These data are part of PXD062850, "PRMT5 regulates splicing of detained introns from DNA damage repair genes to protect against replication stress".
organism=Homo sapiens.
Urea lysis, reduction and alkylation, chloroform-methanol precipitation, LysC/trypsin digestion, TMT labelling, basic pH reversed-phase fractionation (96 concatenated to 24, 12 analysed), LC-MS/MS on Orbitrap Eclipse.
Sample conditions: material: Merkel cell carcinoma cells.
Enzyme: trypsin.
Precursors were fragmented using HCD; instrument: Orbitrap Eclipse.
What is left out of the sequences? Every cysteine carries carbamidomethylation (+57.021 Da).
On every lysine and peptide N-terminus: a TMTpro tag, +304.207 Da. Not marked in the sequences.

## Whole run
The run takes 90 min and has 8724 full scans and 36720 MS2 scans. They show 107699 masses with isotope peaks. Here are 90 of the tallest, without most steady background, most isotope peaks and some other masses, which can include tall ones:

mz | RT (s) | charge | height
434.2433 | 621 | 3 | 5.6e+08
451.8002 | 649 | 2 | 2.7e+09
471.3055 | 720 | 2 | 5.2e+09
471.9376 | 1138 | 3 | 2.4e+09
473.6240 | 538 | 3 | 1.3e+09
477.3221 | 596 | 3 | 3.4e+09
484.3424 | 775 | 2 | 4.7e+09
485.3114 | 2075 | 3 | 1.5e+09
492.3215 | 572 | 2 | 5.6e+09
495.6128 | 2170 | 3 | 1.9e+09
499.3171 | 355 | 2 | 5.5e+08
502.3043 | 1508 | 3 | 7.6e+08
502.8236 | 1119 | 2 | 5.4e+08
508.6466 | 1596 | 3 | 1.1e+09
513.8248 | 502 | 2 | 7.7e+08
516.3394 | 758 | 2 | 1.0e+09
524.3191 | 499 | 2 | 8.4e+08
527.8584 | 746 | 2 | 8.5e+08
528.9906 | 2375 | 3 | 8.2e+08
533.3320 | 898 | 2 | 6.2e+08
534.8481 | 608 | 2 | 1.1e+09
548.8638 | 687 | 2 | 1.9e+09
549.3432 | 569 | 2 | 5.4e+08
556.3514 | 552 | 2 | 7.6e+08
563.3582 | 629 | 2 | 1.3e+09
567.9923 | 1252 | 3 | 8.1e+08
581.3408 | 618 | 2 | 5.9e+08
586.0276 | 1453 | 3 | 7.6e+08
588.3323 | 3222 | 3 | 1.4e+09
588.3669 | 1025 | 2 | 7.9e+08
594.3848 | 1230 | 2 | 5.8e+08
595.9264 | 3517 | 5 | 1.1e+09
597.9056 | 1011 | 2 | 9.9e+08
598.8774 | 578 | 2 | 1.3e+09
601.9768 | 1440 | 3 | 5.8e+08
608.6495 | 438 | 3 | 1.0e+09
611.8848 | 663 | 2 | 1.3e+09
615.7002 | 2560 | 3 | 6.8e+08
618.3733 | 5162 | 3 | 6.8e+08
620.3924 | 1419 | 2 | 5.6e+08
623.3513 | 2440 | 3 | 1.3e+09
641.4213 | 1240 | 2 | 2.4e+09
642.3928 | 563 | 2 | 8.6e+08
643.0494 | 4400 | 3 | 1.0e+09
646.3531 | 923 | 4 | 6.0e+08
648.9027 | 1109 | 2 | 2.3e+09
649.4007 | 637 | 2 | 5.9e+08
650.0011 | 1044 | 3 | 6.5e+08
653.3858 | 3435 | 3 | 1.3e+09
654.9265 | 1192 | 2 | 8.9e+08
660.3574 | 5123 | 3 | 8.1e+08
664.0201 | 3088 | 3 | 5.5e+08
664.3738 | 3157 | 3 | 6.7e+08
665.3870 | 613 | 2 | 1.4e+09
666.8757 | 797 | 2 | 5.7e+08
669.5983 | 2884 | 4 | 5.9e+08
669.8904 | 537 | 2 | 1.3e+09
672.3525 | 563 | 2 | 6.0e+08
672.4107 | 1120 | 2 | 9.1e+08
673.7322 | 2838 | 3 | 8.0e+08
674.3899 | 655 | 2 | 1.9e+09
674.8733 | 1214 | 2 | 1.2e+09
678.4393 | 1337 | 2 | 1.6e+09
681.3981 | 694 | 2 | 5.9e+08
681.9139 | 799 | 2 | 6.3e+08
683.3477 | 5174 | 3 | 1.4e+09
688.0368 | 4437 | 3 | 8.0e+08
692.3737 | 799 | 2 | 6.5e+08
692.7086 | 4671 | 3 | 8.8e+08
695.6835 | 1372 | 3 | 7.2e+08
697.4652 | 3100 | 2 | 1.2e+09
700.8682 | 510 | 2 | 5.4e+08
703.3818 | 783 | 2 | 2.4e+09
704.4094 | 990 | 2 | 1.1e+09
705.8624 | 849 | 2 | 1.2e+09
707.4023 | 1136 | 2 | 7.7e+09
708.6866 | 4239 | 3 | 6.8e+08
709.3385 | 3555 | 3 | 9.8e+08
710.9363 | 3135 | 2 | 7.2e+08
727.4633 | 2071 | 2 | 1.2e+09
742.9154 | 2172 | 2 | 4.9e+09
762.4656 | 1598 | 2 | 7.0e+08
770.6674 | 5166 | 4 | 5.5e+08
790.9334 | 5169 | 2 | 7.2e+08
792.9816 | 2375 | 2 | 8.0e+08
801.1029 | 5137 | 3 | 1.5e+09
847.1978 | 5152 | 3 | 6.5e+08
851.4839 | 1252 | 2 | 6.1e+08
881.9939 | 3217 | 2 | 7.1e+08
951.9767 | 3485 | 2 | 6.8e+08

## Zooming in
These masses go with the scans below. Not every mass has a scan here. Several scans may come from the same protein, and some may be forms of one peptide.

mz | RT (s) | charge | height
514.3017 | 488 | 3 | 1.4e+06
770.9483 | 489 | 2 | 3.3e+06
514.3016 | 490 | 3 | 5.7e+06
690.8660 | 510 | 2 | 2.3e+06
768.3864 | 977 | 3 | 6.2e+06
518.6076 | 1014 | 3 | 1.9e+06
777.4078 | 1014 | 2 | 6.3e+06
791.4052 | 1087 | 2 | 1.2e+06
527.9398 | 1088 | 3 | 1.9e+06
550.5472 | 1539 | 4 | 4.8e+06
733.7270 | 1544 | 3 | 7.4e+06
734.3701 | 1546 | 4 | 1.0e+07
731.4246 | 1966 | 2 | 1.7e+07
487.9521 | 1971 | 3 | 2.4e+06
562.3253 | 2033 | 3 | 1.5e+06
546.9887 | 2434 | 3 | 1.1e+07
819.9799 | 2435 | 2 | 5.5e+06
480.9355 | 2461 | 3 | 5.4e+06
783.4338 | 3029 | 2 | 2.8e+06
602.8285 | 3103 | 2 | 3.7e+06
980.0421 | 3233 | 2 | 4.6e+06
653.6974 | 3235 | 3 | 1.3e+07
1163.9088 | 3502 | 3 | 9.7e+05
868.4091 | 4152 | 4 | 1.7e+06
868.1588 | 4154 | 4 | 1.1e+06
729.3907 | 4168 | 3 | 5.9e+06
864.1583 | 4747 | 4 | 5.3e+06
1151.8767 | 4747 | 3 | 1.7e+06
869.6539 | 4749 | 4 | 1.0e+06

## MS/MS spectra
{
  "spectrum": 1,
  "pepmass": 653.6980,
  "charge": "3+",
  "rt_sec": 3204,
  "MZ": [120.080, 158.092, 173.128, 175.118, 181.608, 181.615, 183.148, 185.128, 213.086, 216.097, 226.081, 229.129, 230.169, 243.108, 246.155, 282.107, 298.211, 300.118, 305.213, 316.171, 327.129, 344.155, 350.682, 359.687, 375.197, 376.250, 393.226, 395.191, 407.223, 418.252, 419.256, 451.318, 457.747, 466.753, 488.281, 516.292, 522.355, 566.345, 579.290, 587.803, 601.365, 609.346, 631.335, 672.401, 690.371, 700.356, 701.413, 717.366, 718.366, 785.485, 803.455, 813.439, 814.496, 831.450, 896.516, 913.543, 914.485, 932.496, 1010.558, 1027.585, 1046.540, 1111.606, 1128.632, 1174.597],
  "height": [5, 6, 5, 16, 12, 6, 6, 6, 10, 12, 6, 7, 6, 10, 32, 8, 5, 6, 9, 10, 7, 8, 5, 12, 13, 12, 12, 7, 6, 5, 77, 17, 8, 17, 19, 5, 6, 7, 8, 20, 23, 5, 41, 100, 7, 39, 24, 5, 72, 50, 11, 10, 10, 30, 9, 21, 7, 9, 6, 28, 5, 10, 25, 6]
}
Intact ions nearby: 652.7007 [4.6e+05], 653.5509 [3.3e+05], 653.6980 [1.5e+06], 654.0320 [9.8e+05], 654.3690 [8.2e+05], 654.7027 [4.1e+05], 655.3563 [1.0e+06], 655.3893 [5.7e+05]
Top candidate: NPDSITNQIALLEAR [very high]
Source protein: Structural maintenance of chromosomes protein 4 (SMC4, Q9NTJ3)
Peak assignments: y1-NH3 at 158.092; y1 at 175.118; int. IA at 185.128; int. PD at 213.086; int. TN at 216.097; y2-NH3 at 229.129; int. NQ at 243.108; y2 at 246.155; int. PDS-H2O at 282.107; int. IAL at 298.211; int. PDS at 300.118; tag ion at 305.213; int. TNQ at 344.155; y3 at 375.197; b1 at 419.256; y4 at 488.281; y5 at 601.365; b3 at 631.335; y6 at 672.401; a4 at 690.371; b4-H2O at 700.356; b4 at 718.366; y7 at 785.485; a5 at 803.455; b5-H2O at 813.439; b5 at 831.450; y8-NH3 at 896.516; y8 at 913.543; b6-H2O at 914.485; b6 at 932.496; y9-NH3 at 1010.558; y9 at 1027.585; b7 at 1046.540; y10-NH3 at 1111.606; y10 at 1128.632; b8 at 1174.597

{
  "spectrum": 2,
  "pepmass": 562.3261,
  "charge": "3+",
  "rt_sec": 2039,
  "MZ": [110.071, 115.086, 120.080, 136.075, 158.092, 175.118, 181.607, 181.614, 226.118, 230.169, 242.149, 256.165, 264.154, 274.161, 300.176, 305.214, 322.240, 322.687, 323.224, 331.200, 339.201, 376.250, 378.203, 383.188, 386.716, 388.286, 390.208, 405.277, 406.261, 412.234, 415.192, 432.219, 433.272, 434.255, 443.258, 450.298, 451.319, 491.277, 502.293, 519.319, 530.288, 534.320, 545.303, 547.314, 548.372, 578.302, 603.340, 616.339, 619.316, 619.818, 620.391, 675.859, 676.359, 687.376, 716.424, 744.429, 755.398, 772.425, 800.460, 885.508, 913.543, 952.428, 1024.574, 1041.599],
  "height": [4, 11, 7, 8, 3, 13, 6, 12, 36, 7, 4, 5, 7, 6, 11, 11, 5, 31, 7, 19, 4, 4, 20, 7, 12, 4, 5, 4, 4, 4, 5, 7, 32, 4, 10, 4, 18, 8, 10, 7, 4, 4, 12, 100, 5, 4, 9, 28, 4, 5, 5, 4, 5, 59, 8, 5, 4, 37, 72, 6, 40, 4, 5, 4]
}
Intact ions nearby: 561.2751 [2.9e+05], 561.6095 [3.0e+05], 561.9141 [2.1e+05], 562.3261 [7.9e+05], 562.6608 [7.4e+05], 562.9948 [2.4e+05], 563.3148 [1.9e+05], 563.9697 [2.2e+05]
Top candidate: QNPQILAALQER [very high]
Source protein: Nucleosome assembly protein 1-like 1 (NAP1L1, P55209)
Peak assignments: y1-NH3 at 158.092; y1 at 175.118; int. PQ at 226.118; int. QI at 242.149; int. LAA at 256.165; tag ion at 305.214; int. PQI at 339.201; a1 at 405.277; y3-NH3 at 415.192; y3 at 432.219; b1 at 433.272; a2 at 519.319; b2-NH3 at 530.288; y4 at 545.303; b2 at 547.314; y5 at 616.339; y6 at 687.376; a4 at 744.429; b4-NH3 at 755.398; b4 at 772.425; y7 at 800.460; b5 at 885.508; y8 at 913.543; y9-NH3 at 1024.574; y9 at 1041.599

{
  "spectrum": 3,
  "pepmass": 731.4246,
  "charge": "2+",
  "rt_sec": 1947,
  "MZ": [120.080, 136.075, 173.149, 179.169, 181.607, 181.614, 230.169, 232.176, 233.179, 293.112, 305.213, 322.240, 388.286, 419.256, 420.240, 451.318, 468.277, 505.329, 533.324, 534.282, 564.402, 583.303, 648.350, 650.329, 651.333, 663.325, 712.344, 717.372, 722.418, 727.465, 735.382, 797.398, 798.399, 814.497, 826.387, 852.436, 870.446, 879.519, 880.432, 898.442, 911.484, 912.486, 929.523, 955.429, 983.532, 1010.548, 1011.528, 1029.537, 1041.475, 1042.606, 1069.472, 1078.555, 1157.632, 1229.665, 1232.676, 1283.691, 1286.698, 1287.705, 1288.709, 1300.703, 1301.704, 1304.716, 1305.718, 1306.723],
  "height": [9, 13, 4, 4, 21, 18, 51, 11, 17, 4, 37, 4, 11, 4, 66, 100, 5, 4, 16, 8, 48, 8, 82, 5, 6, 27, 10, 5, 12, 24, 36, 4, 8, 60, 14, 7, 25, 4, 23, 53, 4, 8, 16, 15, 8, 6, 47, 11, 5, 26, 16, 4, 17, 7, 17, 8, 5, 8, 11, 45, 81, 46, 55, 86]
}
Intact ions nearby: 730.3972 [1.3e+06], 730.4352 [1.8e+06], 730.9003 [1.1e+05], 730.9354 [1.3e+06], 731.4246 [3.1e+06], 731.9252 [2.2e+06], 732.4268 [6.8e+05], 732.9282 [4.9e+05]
Top candidate: DLDSYLK [very high]
Source protein: CCR4-NOT transcription complex subunit 1 (CNOT1, A5YKK6)
Peak assignments: Y immonium at 136.075; tag ion at 305.213; b1 at 420.240; y1 at 451.318; a2 at 505.329; b2 at 533.324; y2 at 564.402; b3 at 648.350; b4-H2O at 717.372; precursor-H2O²⁺ at 722.418; y3 at 727.465; b4 at 735.382; y4 at 814.497; a5 at 870.446; b5-H2O at 880.432; b5 at 898.442; y5 at 929.523; a6 at 983.532; b6 at 1011.528; y6 at 1042.606

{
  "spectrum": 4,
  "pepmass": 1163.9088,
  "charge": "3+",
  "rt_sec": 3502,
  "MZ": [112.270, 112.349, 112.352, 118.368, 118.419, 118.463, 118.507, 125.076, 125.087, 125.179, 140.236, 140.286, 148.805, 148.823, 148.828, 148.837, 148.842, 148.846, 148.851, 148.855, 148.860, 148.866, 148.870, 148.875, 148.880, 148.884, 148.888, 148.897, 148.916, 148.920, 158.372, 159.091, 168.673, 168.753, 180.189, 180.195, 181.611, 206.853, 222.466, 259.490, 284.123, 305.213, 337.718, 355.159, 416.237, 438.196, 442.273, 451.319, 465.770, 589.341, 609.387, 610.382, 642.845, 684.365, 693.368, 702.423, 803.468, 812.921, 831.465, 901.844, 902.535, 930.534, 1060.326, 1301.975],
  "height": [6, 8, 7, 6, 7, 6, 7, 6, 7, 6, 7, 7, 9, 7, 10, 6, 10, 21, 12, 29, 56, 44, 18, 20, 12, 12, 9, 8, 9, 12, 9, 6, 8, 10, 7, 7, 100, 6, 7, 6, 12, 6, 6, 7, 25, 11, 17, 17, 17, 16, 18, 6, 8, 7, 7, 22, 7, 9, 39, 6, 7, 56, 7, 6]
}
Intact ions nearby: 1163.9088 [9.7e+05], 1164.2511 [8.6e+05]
Top candidate: HFIEVPEGATWAEVTVCSCSSEVSAK as its M+1 isotope [high]
Source protein: Tripeptidyl-peptidase 2 (TPP2, P29144)
Peak assignments: W immonium at 159.091; int. PEG at 284.123; tag ion at 305.213; int. PEGA at 355.159; b4²⁺ at 416.237; b1 at 442.273; y1 at 451.319; b5²⁺ at 465.770; b2 at 589.341; y3 at 609.387; b9²⁺ at 642.845; b10-H2O²⁺ at 684.365; b10²⁺ at 693.368; b3 at 702.423; a4 at 803.468; b12-H2O²⁺ at 812.921; b4 at 831.465; a5 at 902.535; b5 at 930.534

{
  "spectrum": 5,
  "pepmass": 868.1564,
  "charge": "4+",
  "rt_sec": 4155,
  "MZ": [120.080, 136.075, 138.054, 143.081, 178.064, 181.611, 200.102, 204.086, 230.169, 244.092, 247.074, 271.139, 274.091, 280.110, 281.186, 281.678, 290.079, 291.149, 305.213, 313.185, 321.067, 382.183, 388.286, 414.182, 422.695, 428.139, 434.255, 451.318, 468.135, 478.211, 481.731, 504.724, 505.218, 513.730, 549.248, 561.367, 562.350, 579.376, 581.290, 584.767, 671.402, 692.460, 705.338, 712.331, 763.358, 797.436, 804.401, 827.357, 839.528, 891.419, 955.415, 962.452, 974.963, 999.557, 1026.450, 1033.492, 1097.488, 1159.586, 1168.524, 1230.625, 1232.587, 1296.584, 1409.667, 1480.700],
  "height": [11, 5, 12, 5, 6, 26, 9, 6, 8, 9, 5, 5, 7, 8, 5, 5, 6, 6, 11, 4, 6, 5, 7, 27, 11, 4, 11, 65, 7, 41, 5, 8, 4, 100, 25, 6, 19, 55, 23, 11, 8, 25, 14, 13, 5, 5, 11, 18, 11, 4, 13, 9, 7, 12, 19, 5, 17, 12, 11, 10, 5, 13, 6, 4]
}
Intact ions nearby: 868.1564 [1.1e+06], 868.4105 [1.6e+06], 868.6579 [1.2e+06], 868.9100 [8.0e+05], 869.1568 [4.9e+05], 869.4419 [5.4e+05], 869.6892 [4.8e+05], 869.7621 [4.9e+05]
Top candidate: EM(+15.99)MDQAAAQLAQDNCELACCFIQK [very high]
Source protein: CCR4-NOT transcription complex subunit 1 (CNOT1, A5YKK6)
Peak assignments: F immonium at 120.080; int. AA at 143.081; int. QA at 200.102; int. DQ at 244.092; int. MD at 247.074; int. QAA at 271.139; y2-NH3²⁺ at 281.678; int. CE at 290.079; tag ion at 305.213; int. AQL at 313.185; int. CC at 321.067; b1 at 434.255; y1 at 451.318; int. CCF at 468.135; int. CFIQ at 549.248; y2-H2O at 561.367; y2-NH3 at 562.350; y2 at 579.376; b2 at 581.290; y3 at 692.460; b3 at 712.331; b4-CH4SO at 763.358; b4 at 827.357; y4 at 839.528; b5-CH4SO at 891.419; b5 at 955.415; b6-CH4SO at 962.452; y5 at 999.557; b6 at 1026.450; b7-CH4SO at 1033.492; b7 at 1097.488; y6 at 1159.586; b8 at 1168.524; y7 at 1230.625; b9-CH4SO at 1232.587; b9 at 1296.584; b10 at 1409.667; b11 at 1480.700

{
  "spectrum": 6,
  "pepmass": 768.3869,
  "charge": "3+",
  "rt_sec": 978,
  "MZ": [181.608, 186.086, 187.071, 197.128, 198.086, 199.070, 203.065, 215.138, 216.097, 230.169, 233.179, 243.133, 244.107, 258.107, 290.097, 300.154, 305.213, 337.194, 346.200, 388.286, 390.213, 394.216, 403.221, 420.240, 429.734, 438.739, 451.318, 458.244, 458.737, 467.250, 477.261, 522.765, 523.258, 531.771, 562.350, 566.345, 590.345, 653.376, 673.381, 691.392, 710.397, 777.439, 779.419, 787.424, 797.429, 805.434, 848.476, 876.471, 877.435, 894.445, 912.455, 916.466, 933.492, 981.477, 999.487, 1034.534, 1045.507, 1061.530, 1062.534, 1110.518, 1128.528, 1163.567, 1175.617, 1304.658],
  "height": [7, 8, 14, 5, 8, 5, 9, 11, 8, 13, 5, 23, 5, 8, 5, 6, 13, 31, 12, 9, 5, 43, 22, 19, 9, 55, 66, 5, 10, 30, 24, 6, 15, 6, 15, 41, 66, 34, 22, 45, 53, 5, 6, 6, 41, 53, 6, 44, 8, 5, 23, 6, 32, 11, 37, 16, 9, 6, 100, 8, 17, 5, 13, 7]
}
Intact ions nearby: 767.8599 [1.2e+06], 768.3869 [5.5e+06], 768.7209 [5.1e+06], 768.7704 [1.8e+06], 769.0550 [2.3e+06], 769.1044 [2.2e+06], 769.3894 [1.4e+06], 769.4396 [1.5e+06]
Top candidate: DGLTNAGELESDSGSDK [very high]
Source protein: Polycomb complex protein BMI-1 (BMI1, P35226)
Peak assignments: int. NA at 186.086; int. GE at 187.071; int. LT-H2O at 197.128; int. TN-H2O at 198.086; int. SD at 203.065; int. LT at 215.138; int. TN at 216.097; int. EL at 243.133; int. AGE at 258.107; int. SDS at 290.097; int. GEL at 300.154; tag ion at 305.213; y5-H2O²⁺ at 390.213; b1 at 420.240; y1 at 451.318; b2 at 477.261; a3 at 562.350; y2 at 566.345; b3 at 590.345; y3 at 653.376; b4-H2O at 673.381; b4 at 691.392; y4 at 710.397; a5 at 777.439; y5-H2O at 779.419; b5-H2O at 787.424; y5 at 797.429; b5 at 805.434; a6 at 848.476; b6 at 876.471; y6-H2O at 894.445; y6 at 912.455; b7-NH3 at 916.466; b7 at 933.492; y7-H2O at 981.477; y7 at 999.487; a8 at 1034.534; b8-NH3 at 1045.507; b8 at 1062.534; y8-H2O at 1110.518; y8 at 1128.528; b9 at 1175.617; b10 at 1304.658

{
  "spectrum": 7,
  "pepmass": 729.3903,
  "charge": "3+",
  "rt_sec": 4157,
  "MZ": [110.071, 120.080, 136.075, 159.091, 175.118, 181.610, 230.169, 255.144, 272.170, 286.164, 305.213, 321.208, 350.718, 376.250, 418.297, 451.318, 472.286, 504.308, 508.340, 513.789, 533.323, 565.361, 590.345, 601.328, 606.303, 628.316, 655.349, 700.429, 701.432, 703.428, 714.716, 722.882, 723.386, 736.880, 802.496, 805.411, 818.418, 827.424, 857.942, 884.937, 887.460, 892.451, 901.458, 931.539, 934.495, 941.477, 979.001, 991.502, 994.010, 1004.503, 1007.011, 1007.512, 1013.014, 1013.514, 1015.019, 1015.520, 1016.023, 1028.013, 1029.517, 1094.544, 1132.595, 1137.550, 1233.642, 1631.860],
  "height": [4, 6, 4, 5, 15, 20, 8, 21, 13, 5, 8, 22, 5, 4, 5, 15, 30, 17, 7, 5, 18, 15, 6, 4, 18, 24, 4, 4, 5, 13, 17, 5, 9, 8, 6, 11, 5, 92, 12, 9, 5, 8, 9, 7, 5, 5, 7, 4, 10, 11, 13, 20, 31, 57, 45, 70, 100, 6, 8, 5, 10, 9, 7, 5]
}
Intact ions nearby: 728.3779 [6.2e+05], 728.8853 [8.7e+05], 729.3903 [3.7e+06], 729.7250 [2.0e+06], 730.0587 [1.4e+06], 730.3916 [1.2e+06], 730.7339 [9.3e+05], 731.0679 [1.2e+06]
Top candidate: LDGLVETPTGYIESLPR and a sodium ion in place of a proton (+21.982 Da), position not fixed by the fragments [high]
Source protein: Nucleosome assembly protein 1-like 1 (NAP1L1, P55209)
Peak assignments: Y immonium at 136.075; y1 at 175.118; y2-NH3 at 255.144; y2 at 272.170; tag ion at 305.213; b1 at 418.297; y4 at 472.286; b2 at 533.323; b3 at 590.345; y5 at 601.328; b4 at 703.428; precursor-H2O³⁺ at 723.386; b5 at 802.496; y15-H2O²⁺ at 818.418; y15²⁺ at 827.424; y16²⁺ at 884.937; y8 at 934.495; y10 at 1132.595; y11 at 1233.642

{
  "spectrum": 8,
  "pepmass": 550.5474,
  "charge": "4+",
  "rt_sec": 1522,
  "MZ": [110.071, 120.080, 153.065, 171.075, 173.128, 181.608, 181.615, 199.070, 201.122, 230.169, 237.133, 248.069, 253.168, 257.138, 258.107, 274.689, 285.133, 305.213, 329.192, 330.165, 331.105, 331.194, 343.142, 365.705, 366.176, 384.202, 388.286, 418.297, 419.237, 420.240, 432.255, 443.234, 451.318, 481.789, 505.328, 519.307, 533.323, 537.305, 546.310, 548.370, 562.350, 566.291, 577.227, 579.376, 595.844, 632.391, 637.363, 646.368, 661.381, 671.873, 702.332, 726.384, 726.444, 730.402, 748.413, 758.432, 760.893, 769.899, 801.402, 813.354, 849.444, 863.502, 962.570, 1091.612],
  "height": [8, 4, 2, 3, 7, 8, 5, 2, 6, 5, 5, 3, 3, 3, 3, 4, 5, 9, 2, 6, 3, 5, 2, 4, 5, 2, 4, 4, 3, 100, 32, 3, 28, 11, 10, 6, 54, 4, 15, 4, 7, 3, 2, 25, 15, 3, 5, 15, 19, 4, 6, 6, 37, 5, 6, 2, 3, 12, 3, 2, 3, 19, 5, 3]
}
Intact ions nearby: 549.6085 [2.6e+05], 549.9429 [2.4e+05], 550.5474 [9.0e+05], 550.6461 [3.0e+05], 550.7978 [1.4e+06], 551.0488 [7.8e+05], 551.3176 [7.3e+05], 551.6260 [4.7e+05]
Top candidate: DIQSCTVEVHFQK [very high]
Source protein: Structural maintenance of chromosomes protein 4 (SMC4, Q9NTJ3)
Peak assignments: H immonium at 110.071; F immonium at 120.080; int. TV-CO at 173.128; int. TV at 201.122; int. VH at 237.133; int. SC at 248.069; int. HF-CO at 257.138; int. HF at 285.133; tag ion at 305.213; int. TVE at 330.165; int. EVH at 366.176; int. VHF at 384.202; b1 at 420.240; y4²⁺ at 432.255; y1 at 451.318; y5²⁺ at 481.789; a2 at 505.328; b2 at 533.323; y6-H2O²⁺ at 537.305; y6²⁺ at 546.310; y2-NH3 at 562.350; y2 at 579.376; y7²⁺ at 595.844; y8-H2O²⁺ at 637.363; y8²⁺ at 646.368; b3 at 661.381; y9²⁺ at 726.384; y3 at 726.444; b4-H2O at 730.402; b4 at 748.413; y10-H2O²⁺ at 760.893; y10²⁺ at 769.899; y4 at 863.502; y5 at 962.570; y6 at 1091.612

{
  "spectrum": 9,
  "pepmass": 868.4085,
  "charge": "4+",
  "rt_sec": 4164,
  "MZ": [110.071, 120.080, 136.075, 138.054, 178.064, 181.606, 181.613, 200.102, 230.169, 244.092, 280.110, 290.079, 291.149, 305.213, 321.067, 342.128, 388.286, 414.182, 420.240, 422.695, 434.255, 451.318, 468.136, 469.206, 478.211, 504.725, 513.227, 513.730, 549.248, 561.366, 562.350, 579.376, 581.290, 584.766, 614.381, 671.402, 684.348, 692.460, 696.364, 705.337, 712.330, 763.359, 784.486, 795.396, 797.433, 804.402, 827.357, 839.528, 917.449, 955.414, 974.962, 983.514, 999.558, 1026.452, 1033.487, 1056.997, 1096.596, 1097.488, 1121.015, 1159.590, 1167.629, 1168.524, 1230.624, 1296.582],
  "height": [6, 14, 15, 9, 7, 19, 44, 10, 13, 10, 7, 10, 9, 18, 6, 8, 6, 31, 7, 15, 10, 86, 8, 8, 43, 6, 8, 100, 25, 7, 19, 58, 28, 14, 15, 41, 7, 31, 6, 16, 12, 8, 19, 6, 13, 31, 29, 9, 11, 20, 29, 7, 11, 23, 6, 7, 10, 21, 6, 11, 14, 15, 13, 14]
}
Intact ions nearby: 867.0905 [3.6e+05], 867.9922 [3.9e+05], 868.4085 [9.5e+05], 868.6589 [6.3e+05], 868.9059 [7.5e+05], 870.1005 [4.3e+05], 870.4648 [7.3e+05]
Top candidate: EM(+15.99)MDQAAAQLAQDNCELACCFIQK as its M+1 isotope [high]
Source protein: CCR4-NOT transcription complex subunit 1 (CNOT1, A5YKK6)
Peak assignments: F immonium at 120.080; tag ion at 305.213; b1 at 434.255; y1 at 451.318; int. CCF at 468.136; int. CFIQ at 549.248; y2-H2O at 561.366; y2-NH3 at 562.350; y2 at 579.376; b2 at 581.290; y3 at 692.460; b3 at 712.330; b4-CH4SO at 763.359; b4 at 827.357; y4 at 839.528; b5 at 955.414; y5 at 999.558; b6 at 1026.452; b7-CH4SO at 1033.487; b7 at 1097.488; y6 at 1159.590; b8 at 1168.524; y7 at 1230.624; b9 at 1296.582

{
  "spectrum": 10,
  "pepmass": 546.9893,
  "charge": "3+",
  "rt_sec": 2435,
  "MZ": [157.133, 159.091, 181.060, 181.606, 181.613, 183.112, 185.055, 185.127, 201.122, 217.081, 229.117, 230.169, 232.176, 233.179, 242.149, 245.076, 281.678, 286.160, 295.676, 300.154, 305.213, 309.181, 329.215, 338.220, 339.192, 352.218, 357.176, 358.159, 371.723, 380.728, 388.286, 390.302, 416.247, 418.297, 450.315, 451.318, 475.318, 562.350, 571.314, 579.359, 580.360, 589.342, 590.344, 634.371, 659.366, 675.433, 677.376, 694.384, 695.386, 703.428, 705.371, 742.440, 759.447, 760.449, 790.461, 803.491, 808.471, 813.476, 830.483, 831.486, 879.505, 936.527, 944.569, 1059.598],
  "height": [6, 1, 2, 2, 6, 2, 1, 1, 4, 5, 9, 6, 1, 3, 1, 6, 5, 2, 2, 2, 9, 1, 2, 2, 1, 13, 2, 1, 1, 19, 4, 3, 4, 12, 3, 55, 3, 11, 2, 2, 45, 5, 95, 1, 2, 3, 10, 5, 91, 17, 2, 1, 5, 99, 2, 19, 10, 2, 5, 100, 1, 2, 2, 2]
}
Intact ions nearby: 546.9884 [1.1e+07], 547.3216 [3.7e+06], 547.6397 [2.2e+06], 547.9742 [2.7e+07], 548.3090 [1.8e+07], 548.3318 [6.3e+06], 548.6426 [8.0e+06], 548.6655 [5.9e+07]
Top candidate: LGDLGAIDEK [very high]
Source protein: Structural maintenance of chromosomes protein 4 (SMC4, Q9NTJ3)
Peak assignments: int. AI-CO at 157.133; int. AI at 185.127; int. DL-CO at 201.122; int. DE-CO at 217.081; int. DL at 229.117; int. LGA at 242.149; int. DE at 245.076; y2-H2O²⁺ at 281.678; int. AID at 300.154; tag ion at 305.213; y3-H2O²⁺ at 339.192; int. DLGA at 357.176; int. IDE at 358.159; a1 at 390.302; b1 at 418.297; y1 at 451.318; b2 at 475.318; a3 at 562.350; y2 at 580.360; b3 at 590.344; a4 at 675.433; y3-H2O at 677.376; y3 at 695.386; b4 at 703.428; b5-H2O at 742.440; b5 at 760.449; y4-H2O at 790.461; a6 at 803.491; y4 at 808.471; b6-H2O at 813.476; b6 at 831.486; y5 at 879.505; y6 at 936.527; b7 at 944.569; b8 at 1059.598

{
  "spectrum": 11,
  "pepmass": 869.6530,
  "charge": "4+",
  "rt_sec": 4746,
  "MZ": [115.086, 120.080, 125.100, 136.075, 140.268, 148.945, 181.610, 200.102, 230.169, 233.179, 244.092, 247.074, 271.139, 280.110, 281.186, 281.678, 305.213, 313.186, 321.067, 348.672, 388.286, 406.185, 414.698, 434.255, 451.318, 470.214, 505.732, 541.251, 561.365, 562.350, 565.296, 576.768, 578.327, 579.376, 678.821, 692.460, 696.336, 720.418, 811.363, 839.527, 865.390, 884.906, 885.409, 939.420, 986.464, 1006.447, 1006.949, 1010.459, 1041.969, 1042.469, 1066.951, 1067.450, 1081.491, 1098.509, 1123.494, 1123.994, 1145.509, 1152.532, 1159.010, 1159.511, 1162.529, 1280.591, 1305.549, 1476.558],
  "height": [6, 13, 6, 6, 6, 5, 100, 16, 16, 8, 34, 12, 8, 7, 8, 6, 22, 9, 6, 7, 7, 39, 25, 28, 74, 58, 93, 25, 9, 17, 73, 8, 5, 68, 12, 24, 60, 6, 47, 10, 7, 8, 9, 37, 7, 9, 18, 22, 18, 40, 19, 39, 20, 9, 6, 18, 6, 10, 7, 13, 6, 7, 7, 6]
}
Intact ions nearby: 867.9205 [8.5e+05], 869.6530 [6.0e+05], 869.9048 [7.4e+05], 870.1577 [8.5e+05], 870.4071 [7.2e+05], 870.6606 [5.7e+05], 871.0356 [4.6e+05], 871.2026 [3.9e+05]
Compared with scan 5, this peptide measures about 5.99 Da heavier. Shared peaks include scan 5's b1, y1, y2, y3 and y4.
Top candidate: EMMDQAAAQLAQDNCELACCFIQK with a sodium ion in place of a proton (+21.982 Da); the site is not settled [high]
Source protein: CCR4-NOT transcription complex subunit 1 (CNOT1, A5YKK6)
Peak assignments: F immonium at 120.080; int. QA at 200.102; int. DQ at 244.092; int. MD at 247.074; int. QAA at 271.139; y2-NH3²⁺ at 281.678; tag ion at 305.213; int. AQL at 313.186; int. CC at 321.067; b1 at 434.255; y1 at 451.318; y2-H2O at 561.365; y2-NH3 at 562.350; b2 at 565.296; y2 at 579.376; y3 at 692.460; b3 at 696.336; b4 at 811.363; y4 at 839.527; precursor-NH3⁴⁺ at 865.390; b5 at 939.420; y13²⁺ at 1006.447; y13²⁺ 13C at 1006.949; b6 at 1010.459; y14²⁺ at 1041.969; y14²⁺ 13C at 1042.469; b7 at 1081.491; y15²⁺ at 1098.509; b8 at 1152.532; y16²⁺ at 1162.529; b9 at 1280.591

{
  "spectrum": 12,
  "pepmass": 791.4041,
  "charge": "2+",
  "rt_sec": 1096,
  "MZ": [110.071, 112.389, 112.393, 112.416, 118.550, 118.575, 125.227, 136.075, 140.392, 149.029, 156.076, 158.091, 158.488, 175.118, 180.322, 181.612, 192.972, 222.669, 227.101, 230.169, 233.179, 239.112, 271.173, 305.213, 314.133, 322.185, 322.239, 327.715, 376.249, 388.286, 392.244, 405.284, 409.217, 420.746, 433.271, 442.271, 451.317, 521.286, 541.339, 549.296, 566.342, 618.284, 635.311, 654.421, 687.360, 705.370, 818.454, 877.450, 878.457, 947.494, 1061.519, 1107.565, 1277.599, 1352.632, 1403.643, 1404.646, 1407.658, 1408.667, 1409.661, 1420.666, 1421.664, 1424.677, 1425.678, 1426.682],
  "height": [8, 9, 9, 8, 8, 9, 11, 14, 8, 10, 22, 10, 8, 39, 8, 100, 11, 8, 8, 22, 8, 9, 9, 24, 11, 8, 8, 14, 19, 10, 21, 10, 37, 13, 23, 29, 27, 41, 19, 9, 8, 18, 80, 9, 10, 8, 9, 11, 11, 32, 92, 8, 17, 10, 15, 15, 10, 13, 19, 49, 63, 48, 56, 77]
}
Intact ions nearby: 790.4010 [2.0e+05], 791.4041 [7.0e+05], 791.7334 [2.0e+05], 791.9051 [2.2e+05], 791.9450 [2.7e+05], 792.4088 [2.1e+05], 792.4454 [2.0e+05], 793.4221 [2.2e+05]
Top candidate: SEPSLEPESFR [very high]
Source protein: Palmitoyltransferase ZDHHC5 (ZDHHC5, Q9C0B5)
Peak assignments: y1-NH3 at 158.091; y1 at 175.118; tag ion at 305.213; int. EPS at 314.133; y2 at 322.185; b1 at 392.244; y3 at 409.217; b2 at 521.286; y5-NH3 at 618.284; y5 at 635.311; b4-H2O at 687.360; b4 at 705.370; b5 at 818.454; b6 at 947.494; y9 at 1061.519

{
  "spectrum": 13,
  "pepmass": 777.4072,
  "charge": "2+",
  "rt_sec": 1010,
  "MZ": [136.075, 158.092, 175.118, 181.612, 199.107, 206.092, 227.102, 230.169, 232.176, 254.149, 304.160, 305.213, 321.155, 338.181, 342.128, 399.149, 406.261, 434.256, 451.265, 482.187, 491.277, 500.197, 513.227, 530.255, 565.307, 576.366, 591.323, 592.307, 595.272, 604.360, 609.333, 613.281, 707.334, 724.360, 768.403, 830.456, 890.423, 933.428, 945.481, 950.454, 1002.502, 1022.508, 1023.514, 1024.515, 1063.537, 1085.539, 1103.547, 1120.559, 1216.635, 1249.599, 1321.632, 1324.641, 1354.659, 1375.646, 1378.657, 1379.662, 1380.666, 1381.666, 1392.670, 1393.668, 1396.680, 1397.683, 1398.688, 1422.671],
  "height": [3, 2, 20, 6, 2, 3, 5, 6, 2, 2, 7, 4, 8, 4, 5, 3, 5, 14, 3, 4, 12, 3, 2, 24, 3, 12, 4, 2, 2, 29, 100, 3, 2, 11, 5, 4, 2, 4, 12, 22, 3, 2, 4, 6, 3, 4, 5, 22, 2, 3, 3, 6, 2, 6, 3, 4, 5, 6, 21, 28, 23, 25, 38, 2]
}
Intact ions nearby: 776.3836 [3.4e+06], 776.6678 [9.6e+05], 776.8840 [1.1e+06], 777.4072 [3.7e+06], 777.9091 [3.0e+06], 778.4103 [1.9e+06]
Top candidate: EGLPEDGTLYR [very high]
Source protein: General transcription factor 3C polypeptide 2 (GTF3C2, Q8WUA4)
Peak assignments: Y immonium at 136.075; y1-NH3 at 158.092; y1 at 175.118; int. PE-CO at 199.107; int. PE at 227.102; tag ion at 305.213; y2-NH3 at 321.155; y2 at 338.181; int. PED at 342.128; int. PEDG at 399.149; a1 at 406.261; b1 at 434.256; y3 at 451.265; b2 at 491.277; int. PEDGT at 500.197; a3 at 576.366; y5-H2O at 591.323; y5-NH3 at 592.307; b3 at 604.360; y5 at 609.333; int. PEDGTL at 613.281; y6-NH3 at 707.334; y6 at 724.360; precursor-H2O²⁺ at 768.403; b5 at 830.456; y8-NH3 at 933.428; b6 at 945.481; y8 at 950.454; b7 at 1002.502; y9 at 1063.537; b8-H2O at 1085.539; b8 at 1103.547; y10 at 1120.559; b9 at 1216.635

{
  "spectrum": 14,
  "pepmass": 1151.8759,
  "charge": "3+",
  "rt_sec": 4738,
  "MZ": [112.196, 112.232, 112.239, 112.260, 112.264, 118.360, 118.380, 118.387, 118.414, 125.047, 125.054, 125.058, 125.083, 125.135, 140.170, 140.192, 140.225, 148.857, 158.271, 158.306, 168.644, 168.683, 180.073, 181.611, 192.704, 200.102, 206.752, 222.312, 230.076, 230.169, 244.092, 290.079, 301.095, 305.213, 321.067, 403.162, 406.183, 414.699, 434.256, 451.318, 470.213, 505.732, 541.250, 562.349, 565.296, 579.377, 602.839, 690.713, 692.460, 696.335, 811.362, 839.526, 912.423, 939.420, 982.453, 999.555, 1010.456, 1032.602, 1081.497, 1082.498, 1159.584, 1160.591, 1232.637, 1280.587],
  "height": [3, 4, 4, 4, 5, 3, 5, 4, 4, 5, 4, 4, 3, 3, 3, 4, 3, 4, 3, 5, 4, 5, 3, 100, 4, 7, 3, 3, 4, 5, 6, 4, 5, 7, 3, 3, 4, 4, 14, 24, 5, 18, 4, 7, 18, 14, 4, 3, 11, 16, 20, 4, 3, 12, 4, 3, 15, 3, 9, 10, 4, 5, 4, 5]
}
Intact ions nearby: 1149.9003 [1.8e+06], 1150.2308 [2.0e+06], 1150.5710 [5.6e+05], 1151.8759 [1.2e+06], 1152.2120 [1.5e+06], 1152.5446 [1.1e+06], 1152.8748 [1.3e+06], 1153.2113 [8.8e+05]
Against scan 5, this peptide measures about 15.99 Da lighter. The peaks in common include scan 5's b1, y1, y2, y3, y4, y5 and y6. Shifted by that mass: scan 5's b2 to 565.296, b3 to 696.335, b4 to 811.362, b5 to 939.420, b6 to 1010.456.
Top candidate: EMMDQAAAQLAQDNCELACCFIQK [very high]
Source protein: CCR4-NOT transcription complex subunit 1 (CNOT1, A5YKK6)
Peak assignments: tag ion at 305.213; int. CEL at 403.162; b1 at 434.256; y1 at 451.318; y2-NH3 at 562.349; b2 at 565.296; y2 at 579.377; y3 at 692.460; b3 at 696.335; b4 at 811.362; y4 at 839.526; b5 at 939.420; y5 at 999.555; b6 at 1010.456; b7 at 1081.497; b7 13C at 1082.498; y6 at 1159.584; y6 13C at 1160.591; b9 at 1280.587

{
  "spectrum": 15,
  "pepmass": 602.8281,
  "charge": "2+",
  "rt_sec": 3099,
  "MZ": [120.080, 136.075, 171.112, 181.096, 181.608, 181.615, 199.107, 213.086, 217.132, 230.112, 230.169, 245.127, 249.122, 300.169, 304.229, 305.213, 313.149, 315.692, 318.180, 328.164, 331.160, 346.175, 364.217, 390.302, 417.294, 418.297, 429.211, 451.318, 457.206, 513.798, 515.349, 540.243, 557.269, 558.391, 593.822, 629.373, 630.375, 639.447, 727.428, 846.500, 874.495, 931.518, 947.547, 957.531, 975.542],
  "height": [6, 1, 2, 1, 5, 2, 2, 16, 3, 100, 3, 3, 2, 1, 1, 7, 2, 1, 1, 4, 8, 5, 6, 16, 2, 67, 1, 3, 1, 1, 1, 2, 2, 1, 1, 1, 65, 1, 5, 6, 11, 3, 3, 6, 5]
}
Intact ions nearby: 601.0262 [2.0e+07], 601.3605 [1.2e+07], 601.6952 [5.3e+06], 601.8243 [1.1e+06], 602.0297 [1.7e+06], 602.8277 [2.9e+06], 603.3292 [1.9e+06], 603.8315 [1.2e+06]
Top candidate: LPDPFTPN [very high]
Source protein: CCR4-NOT transcription complex subunit 1 (CNOT1, A5YKK6)
Peak assignments: F immonium at 120.080; int. TP-CO at 171.112; int. TP-H2O at 181.096; int. TP at 199.107; y2-NH3 at 213.086; int. PF-CO at 217.132; y2 at 230.112; int. PF at 245.127; int. FT at 249.122; tag ion at 305.213; y3-H2O at 313.149; int. PFT-H2O at 328.164; y3 at 331.160; int. PFT at 346.175; a1 at 390.302; b1 at 418.297; int. PDPF at 457.206; b2 at 515.349; y5-H2O at 557.269; precursor-H2O²⁺ at 593.822; b3 at 630.375; b4 at 727.428; a5 at 846.500; b5 at 874.495; a6 at 947.547; b6-H2O at 957.531; b6 at 975.542

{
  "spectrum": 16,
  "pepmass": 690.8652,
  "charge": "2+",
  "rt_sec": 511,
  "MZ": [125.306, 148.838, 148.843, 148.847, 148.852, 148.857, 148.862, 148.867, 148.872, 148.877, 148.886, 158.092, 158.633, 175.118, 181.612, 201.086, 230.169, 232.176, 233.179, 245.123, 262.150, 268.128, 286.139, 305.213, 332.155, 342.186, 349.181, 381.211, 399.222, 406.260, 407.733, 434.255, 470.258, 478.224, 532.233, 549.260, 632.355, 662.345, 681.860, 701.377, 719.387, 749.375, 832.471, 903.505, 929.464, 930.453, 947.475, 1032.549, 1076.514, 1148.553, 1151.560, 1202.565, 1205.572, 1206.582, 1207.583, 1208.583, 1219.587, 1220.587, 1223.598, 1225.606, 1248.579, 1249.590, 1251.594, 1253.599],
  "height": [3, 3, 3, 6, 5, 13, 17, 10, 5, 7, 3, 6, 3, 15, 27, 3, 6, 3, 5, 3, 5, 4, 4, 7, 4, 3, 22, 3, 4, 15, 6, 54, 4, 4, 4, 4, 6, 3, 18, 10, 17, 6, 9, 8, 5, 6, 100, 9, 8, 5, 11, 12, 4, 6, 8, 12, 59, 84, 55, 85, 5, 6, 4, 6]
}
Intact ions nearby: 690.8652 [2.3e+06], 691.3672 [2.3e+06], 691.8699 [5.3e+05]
Top candidate: EPTSIAESSR [very high]
Source protein: Palmitoyltransferase ZDHHC5 (ZDHHC5, Q9C0B5)
Peak assignments: y1-NH3 at 158.092; y1 at 175.118; y2-NH3 at 245.123; y2 at 262.150; int. PTS-H2O at 268.128; int. PTS at 286.139; tag ion at 305.213; y3-NH3 at 332.155; y3 at 349.181; int. PTSI at 399.222; a1 at 406.260; b1 at 434.255; int. PTSIA at 470.258; y4 at 478.224; y5-NH3 at 532.233; y5 at 549.260; b3 at 632.355; y6 at 662.345; precursor-H2O²⁺ at 681.860; b4-H2O at 701.377; b4 at 719.387; y7 at 749.375; b5 at 832.471; b6 at 903.505; y9-H2O at 929.464; y9-NH3 at 930.453; y9 at 947.475; b7 at 1032.549

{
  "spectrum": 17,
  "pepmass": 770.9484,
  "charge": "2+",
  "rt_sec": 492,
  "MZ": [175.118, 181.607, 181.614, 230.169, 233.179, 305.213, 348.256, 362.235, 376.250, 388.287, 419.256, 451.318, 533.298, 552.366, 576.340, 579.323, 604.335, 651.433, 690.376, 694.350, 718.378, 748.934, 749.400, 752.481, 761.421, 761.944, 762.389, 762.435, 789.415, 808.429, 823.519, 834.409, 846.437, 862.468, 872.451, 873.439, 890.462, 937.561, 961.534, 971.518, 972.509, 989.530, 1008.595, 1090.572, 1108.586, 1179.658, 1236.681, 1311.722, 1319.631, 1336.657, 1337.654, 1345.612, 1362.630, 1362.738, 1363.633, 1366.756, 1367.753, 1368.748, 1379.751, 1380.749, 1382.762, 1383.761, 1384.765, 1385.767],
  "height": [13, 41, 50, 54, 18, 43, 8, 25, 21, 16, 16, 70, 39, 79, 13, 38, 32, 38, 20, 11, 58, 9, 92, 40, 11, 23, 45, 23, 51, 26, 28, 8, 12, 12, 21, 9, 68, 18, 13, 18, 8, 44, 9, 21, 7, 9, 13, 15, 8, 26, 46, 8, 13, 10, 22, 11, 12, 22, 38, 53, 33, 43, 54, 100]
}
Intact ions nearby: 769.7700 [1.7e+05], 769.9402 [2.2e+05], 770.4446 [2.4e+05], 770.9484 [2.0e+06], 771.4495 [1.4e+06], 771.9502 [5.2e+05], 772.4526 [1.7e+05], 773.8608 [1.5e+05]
Top candidate: GGNANATVTK [very high]
Source protein: Ribosome production factor 2 homolog (RPF2, Q9H7B2)
Peak assignments: tag ion at 305.213; b1 at 362.235; b2 at 419.256; y1 at 451.318; b3 at 533.298; y2 at 552.366; a4 at 576.340; b4 at 604.335; y3 at 651.433; b5 at 718.378; y4 at 752.481; a6 at 761.421; precursor-H2O²⁺ at 761.944; precursor-NH3²⁺ at 762.435; b6 at 789.415; y5 at 823.519; a7 at 862.468; b7-H2O at 872.451; b7-NH3 at 873.439; b7 at 890.462; y6 at 937.561; a8 at 961.534; b8-H2O at 971.518; b8-NH3 at 972.509; b8 at 989.530; y7 at 1008.595; b9 at 1090.572; y9 at 1179.658

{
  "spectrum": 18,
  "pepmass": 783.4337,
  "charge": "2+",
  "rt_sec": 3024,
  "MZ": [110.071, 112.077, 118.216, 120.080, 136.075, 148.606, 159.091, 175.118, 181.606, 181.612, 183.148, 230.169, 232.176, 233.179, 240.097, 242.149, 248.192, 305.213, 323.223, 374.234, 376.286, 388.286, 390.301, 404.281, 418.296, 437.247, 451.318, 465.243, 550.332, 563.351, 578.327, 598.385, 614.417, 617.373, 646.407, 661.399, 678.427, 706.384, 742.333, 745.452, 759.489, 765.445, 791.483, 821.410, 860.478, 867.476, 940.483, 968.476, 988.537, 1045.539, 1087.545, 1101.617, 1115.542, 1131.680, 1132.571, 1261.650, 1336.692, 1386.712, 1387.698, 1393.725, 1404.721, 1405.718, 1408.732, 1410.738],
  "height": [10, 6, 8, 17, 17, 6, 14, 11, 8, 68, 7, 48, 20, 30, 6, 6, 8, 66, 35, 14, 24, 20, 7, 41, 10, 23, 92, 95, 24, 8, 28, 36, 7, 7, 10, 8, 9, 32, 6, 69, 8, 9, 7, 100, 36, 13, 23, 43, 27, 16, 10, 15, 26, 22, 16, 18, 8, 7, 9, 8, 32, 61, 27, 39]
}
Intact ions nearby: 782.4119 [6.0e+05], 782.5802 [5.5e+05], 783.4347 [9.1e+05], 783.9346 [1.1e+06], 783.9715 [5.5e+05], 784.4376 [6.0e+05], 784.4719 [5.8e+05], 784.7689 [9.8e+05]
Top candidate: CIQDFFK [very high]
Source protein: Translation initiation factor eIF2 assembly protein (CDC123, O75794)
Peak assignments: F immonium at 120.080; int. IQ at 242.149; tag ion at 305.213; a1 at 437.247; y1 at 451.318; b1 at 465.243; a2 at 550.332; b2 at 578.327; y2 at 598.385; b3 at 706.384; y3 at 745.452; b4 at 821.410; y4 at 860.478; a5 at 940.483; b5 at 968.476; y5 at 988.537; a6 at 1087.545; y6 at 1101.617; b6 at 1115.542

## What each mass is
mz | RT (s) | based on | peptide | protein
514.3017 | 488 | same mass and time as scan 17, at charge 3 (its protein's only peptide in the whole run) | GGNANATVTK | RPF2 (rests on one peptide)
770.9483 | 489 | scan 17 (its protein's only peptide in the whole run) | GGNANATVTK | RPF2 (rests on one peptide)
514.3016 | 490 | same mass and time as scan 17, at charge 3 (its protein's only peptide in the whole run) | GGNANATVTK | RPF2 (rests on one peptide)
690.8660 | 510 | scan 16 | EPTSIAESSR | ZDHHC5
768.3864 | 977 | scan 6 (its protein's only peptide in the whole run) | DGLTNAGELESDSGSDK | BMI1 (rests on one peptide)
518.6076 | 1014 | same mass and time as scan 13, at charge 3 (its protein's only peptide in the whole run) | EGLPEDGTLYR | GTF3C2 (rests on one peptide)
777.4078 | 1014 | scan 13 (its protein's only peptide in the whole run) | EGLPEDGTLYR | GTF3C2 (rests on one peptide)
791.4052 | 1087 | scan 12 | SEPSLEPESFR | ZDHHC5
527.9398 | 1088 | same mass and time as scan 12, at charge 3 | SEPSLEPESFR | ZDHHC5
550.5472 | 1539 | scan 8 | DIQSCTVEVHFQK | SMC4
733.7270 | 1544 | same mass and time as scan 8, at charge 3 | DIQSCTVEVHFQK | SMC4
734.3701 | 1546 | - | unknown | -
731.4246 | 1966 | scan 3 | DLDSYLK | CNOT1
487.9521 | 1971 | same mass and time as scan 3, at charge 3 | DLDSYLK | CNOT1
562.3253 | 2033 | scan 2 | QNPQILAALQER | NAP1L1
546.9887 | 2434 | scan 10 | LGDLGAIDEK | SMC4
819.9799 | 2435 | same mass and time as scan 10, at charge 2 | LGDLGAIDEK | SMC4
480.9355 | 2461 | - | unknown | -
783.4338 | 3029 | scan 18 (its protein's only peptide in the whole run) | CIQDFFK | CDC123 (rests on one peptide)
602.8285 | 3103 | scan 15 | LPDPFTPN | CNOT1
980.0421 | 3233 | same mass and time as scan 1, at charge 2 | NPDSITNQIALLEAR | SMC4
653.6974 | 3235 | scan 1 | NPDSITNQIALLEAR | SMC4
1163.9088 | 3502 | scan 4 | HFIEVPEGATWAEVTVCSCSSEVSAK as its M+1 isotope | TPP2
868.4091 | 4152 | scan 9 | EM(+15.99)MDQAAAQLAQDNCELACCFIQK as its M+1 isotope | CNOT1
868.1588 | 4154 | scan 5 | EM(+15.99)MDQAAAQLAQDNCELACCFIQK | CNOT1
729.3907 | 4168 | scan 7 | LDGLVETPTGYIESLPR and a sodium ion in place of a proton (+21.982 Da), position not fixed by the fragments | NAP1L1
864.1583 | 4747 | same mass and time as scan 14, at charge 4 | EMMDQAAAQLAQDNCELACCFIQK | CNOT1
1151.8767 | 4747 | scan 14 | EMMDQAAAQLAQDNCELACCFIQK | CNOT1
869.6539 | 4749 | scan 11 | EMMDQAAAQLAQDNCELACCFIQK and a sodium ion in place of a proton (+21.982 Da), position not fixed by the fragments | CNOT1

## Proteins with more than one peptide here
- Scans 1, 8 and 10: 3 peptides of Structural maintenance of chromosomes protein 4 (SMC4, Q9NTJ3). These scans cover residues 154-166, 619-628 and 1068-1082 of its 1288 residues.
- Scans 2 and 7: 2 peptides of Nucleosome assembly protein 1-like 1 (NAP1L1, P55209). These scans cover residues 44-72 of its 391 residues.
- Scans 3, 5, 9, 11, 14 and 15: 3 peptides of CCR4-NOT transcription complex subunit 1 (CNOT1, A5YKK6). These scans cover residues 1486-1509, 2142-2149 and 2179-2185 of its 2376 residues.
- Scans 12 and 16: 2 peptides of Palmitoyltransferase ZDHHC5 (ZDHHC5, Q9C0B5). These scans cover residues 383-392 and 398-408 of its 715 residues.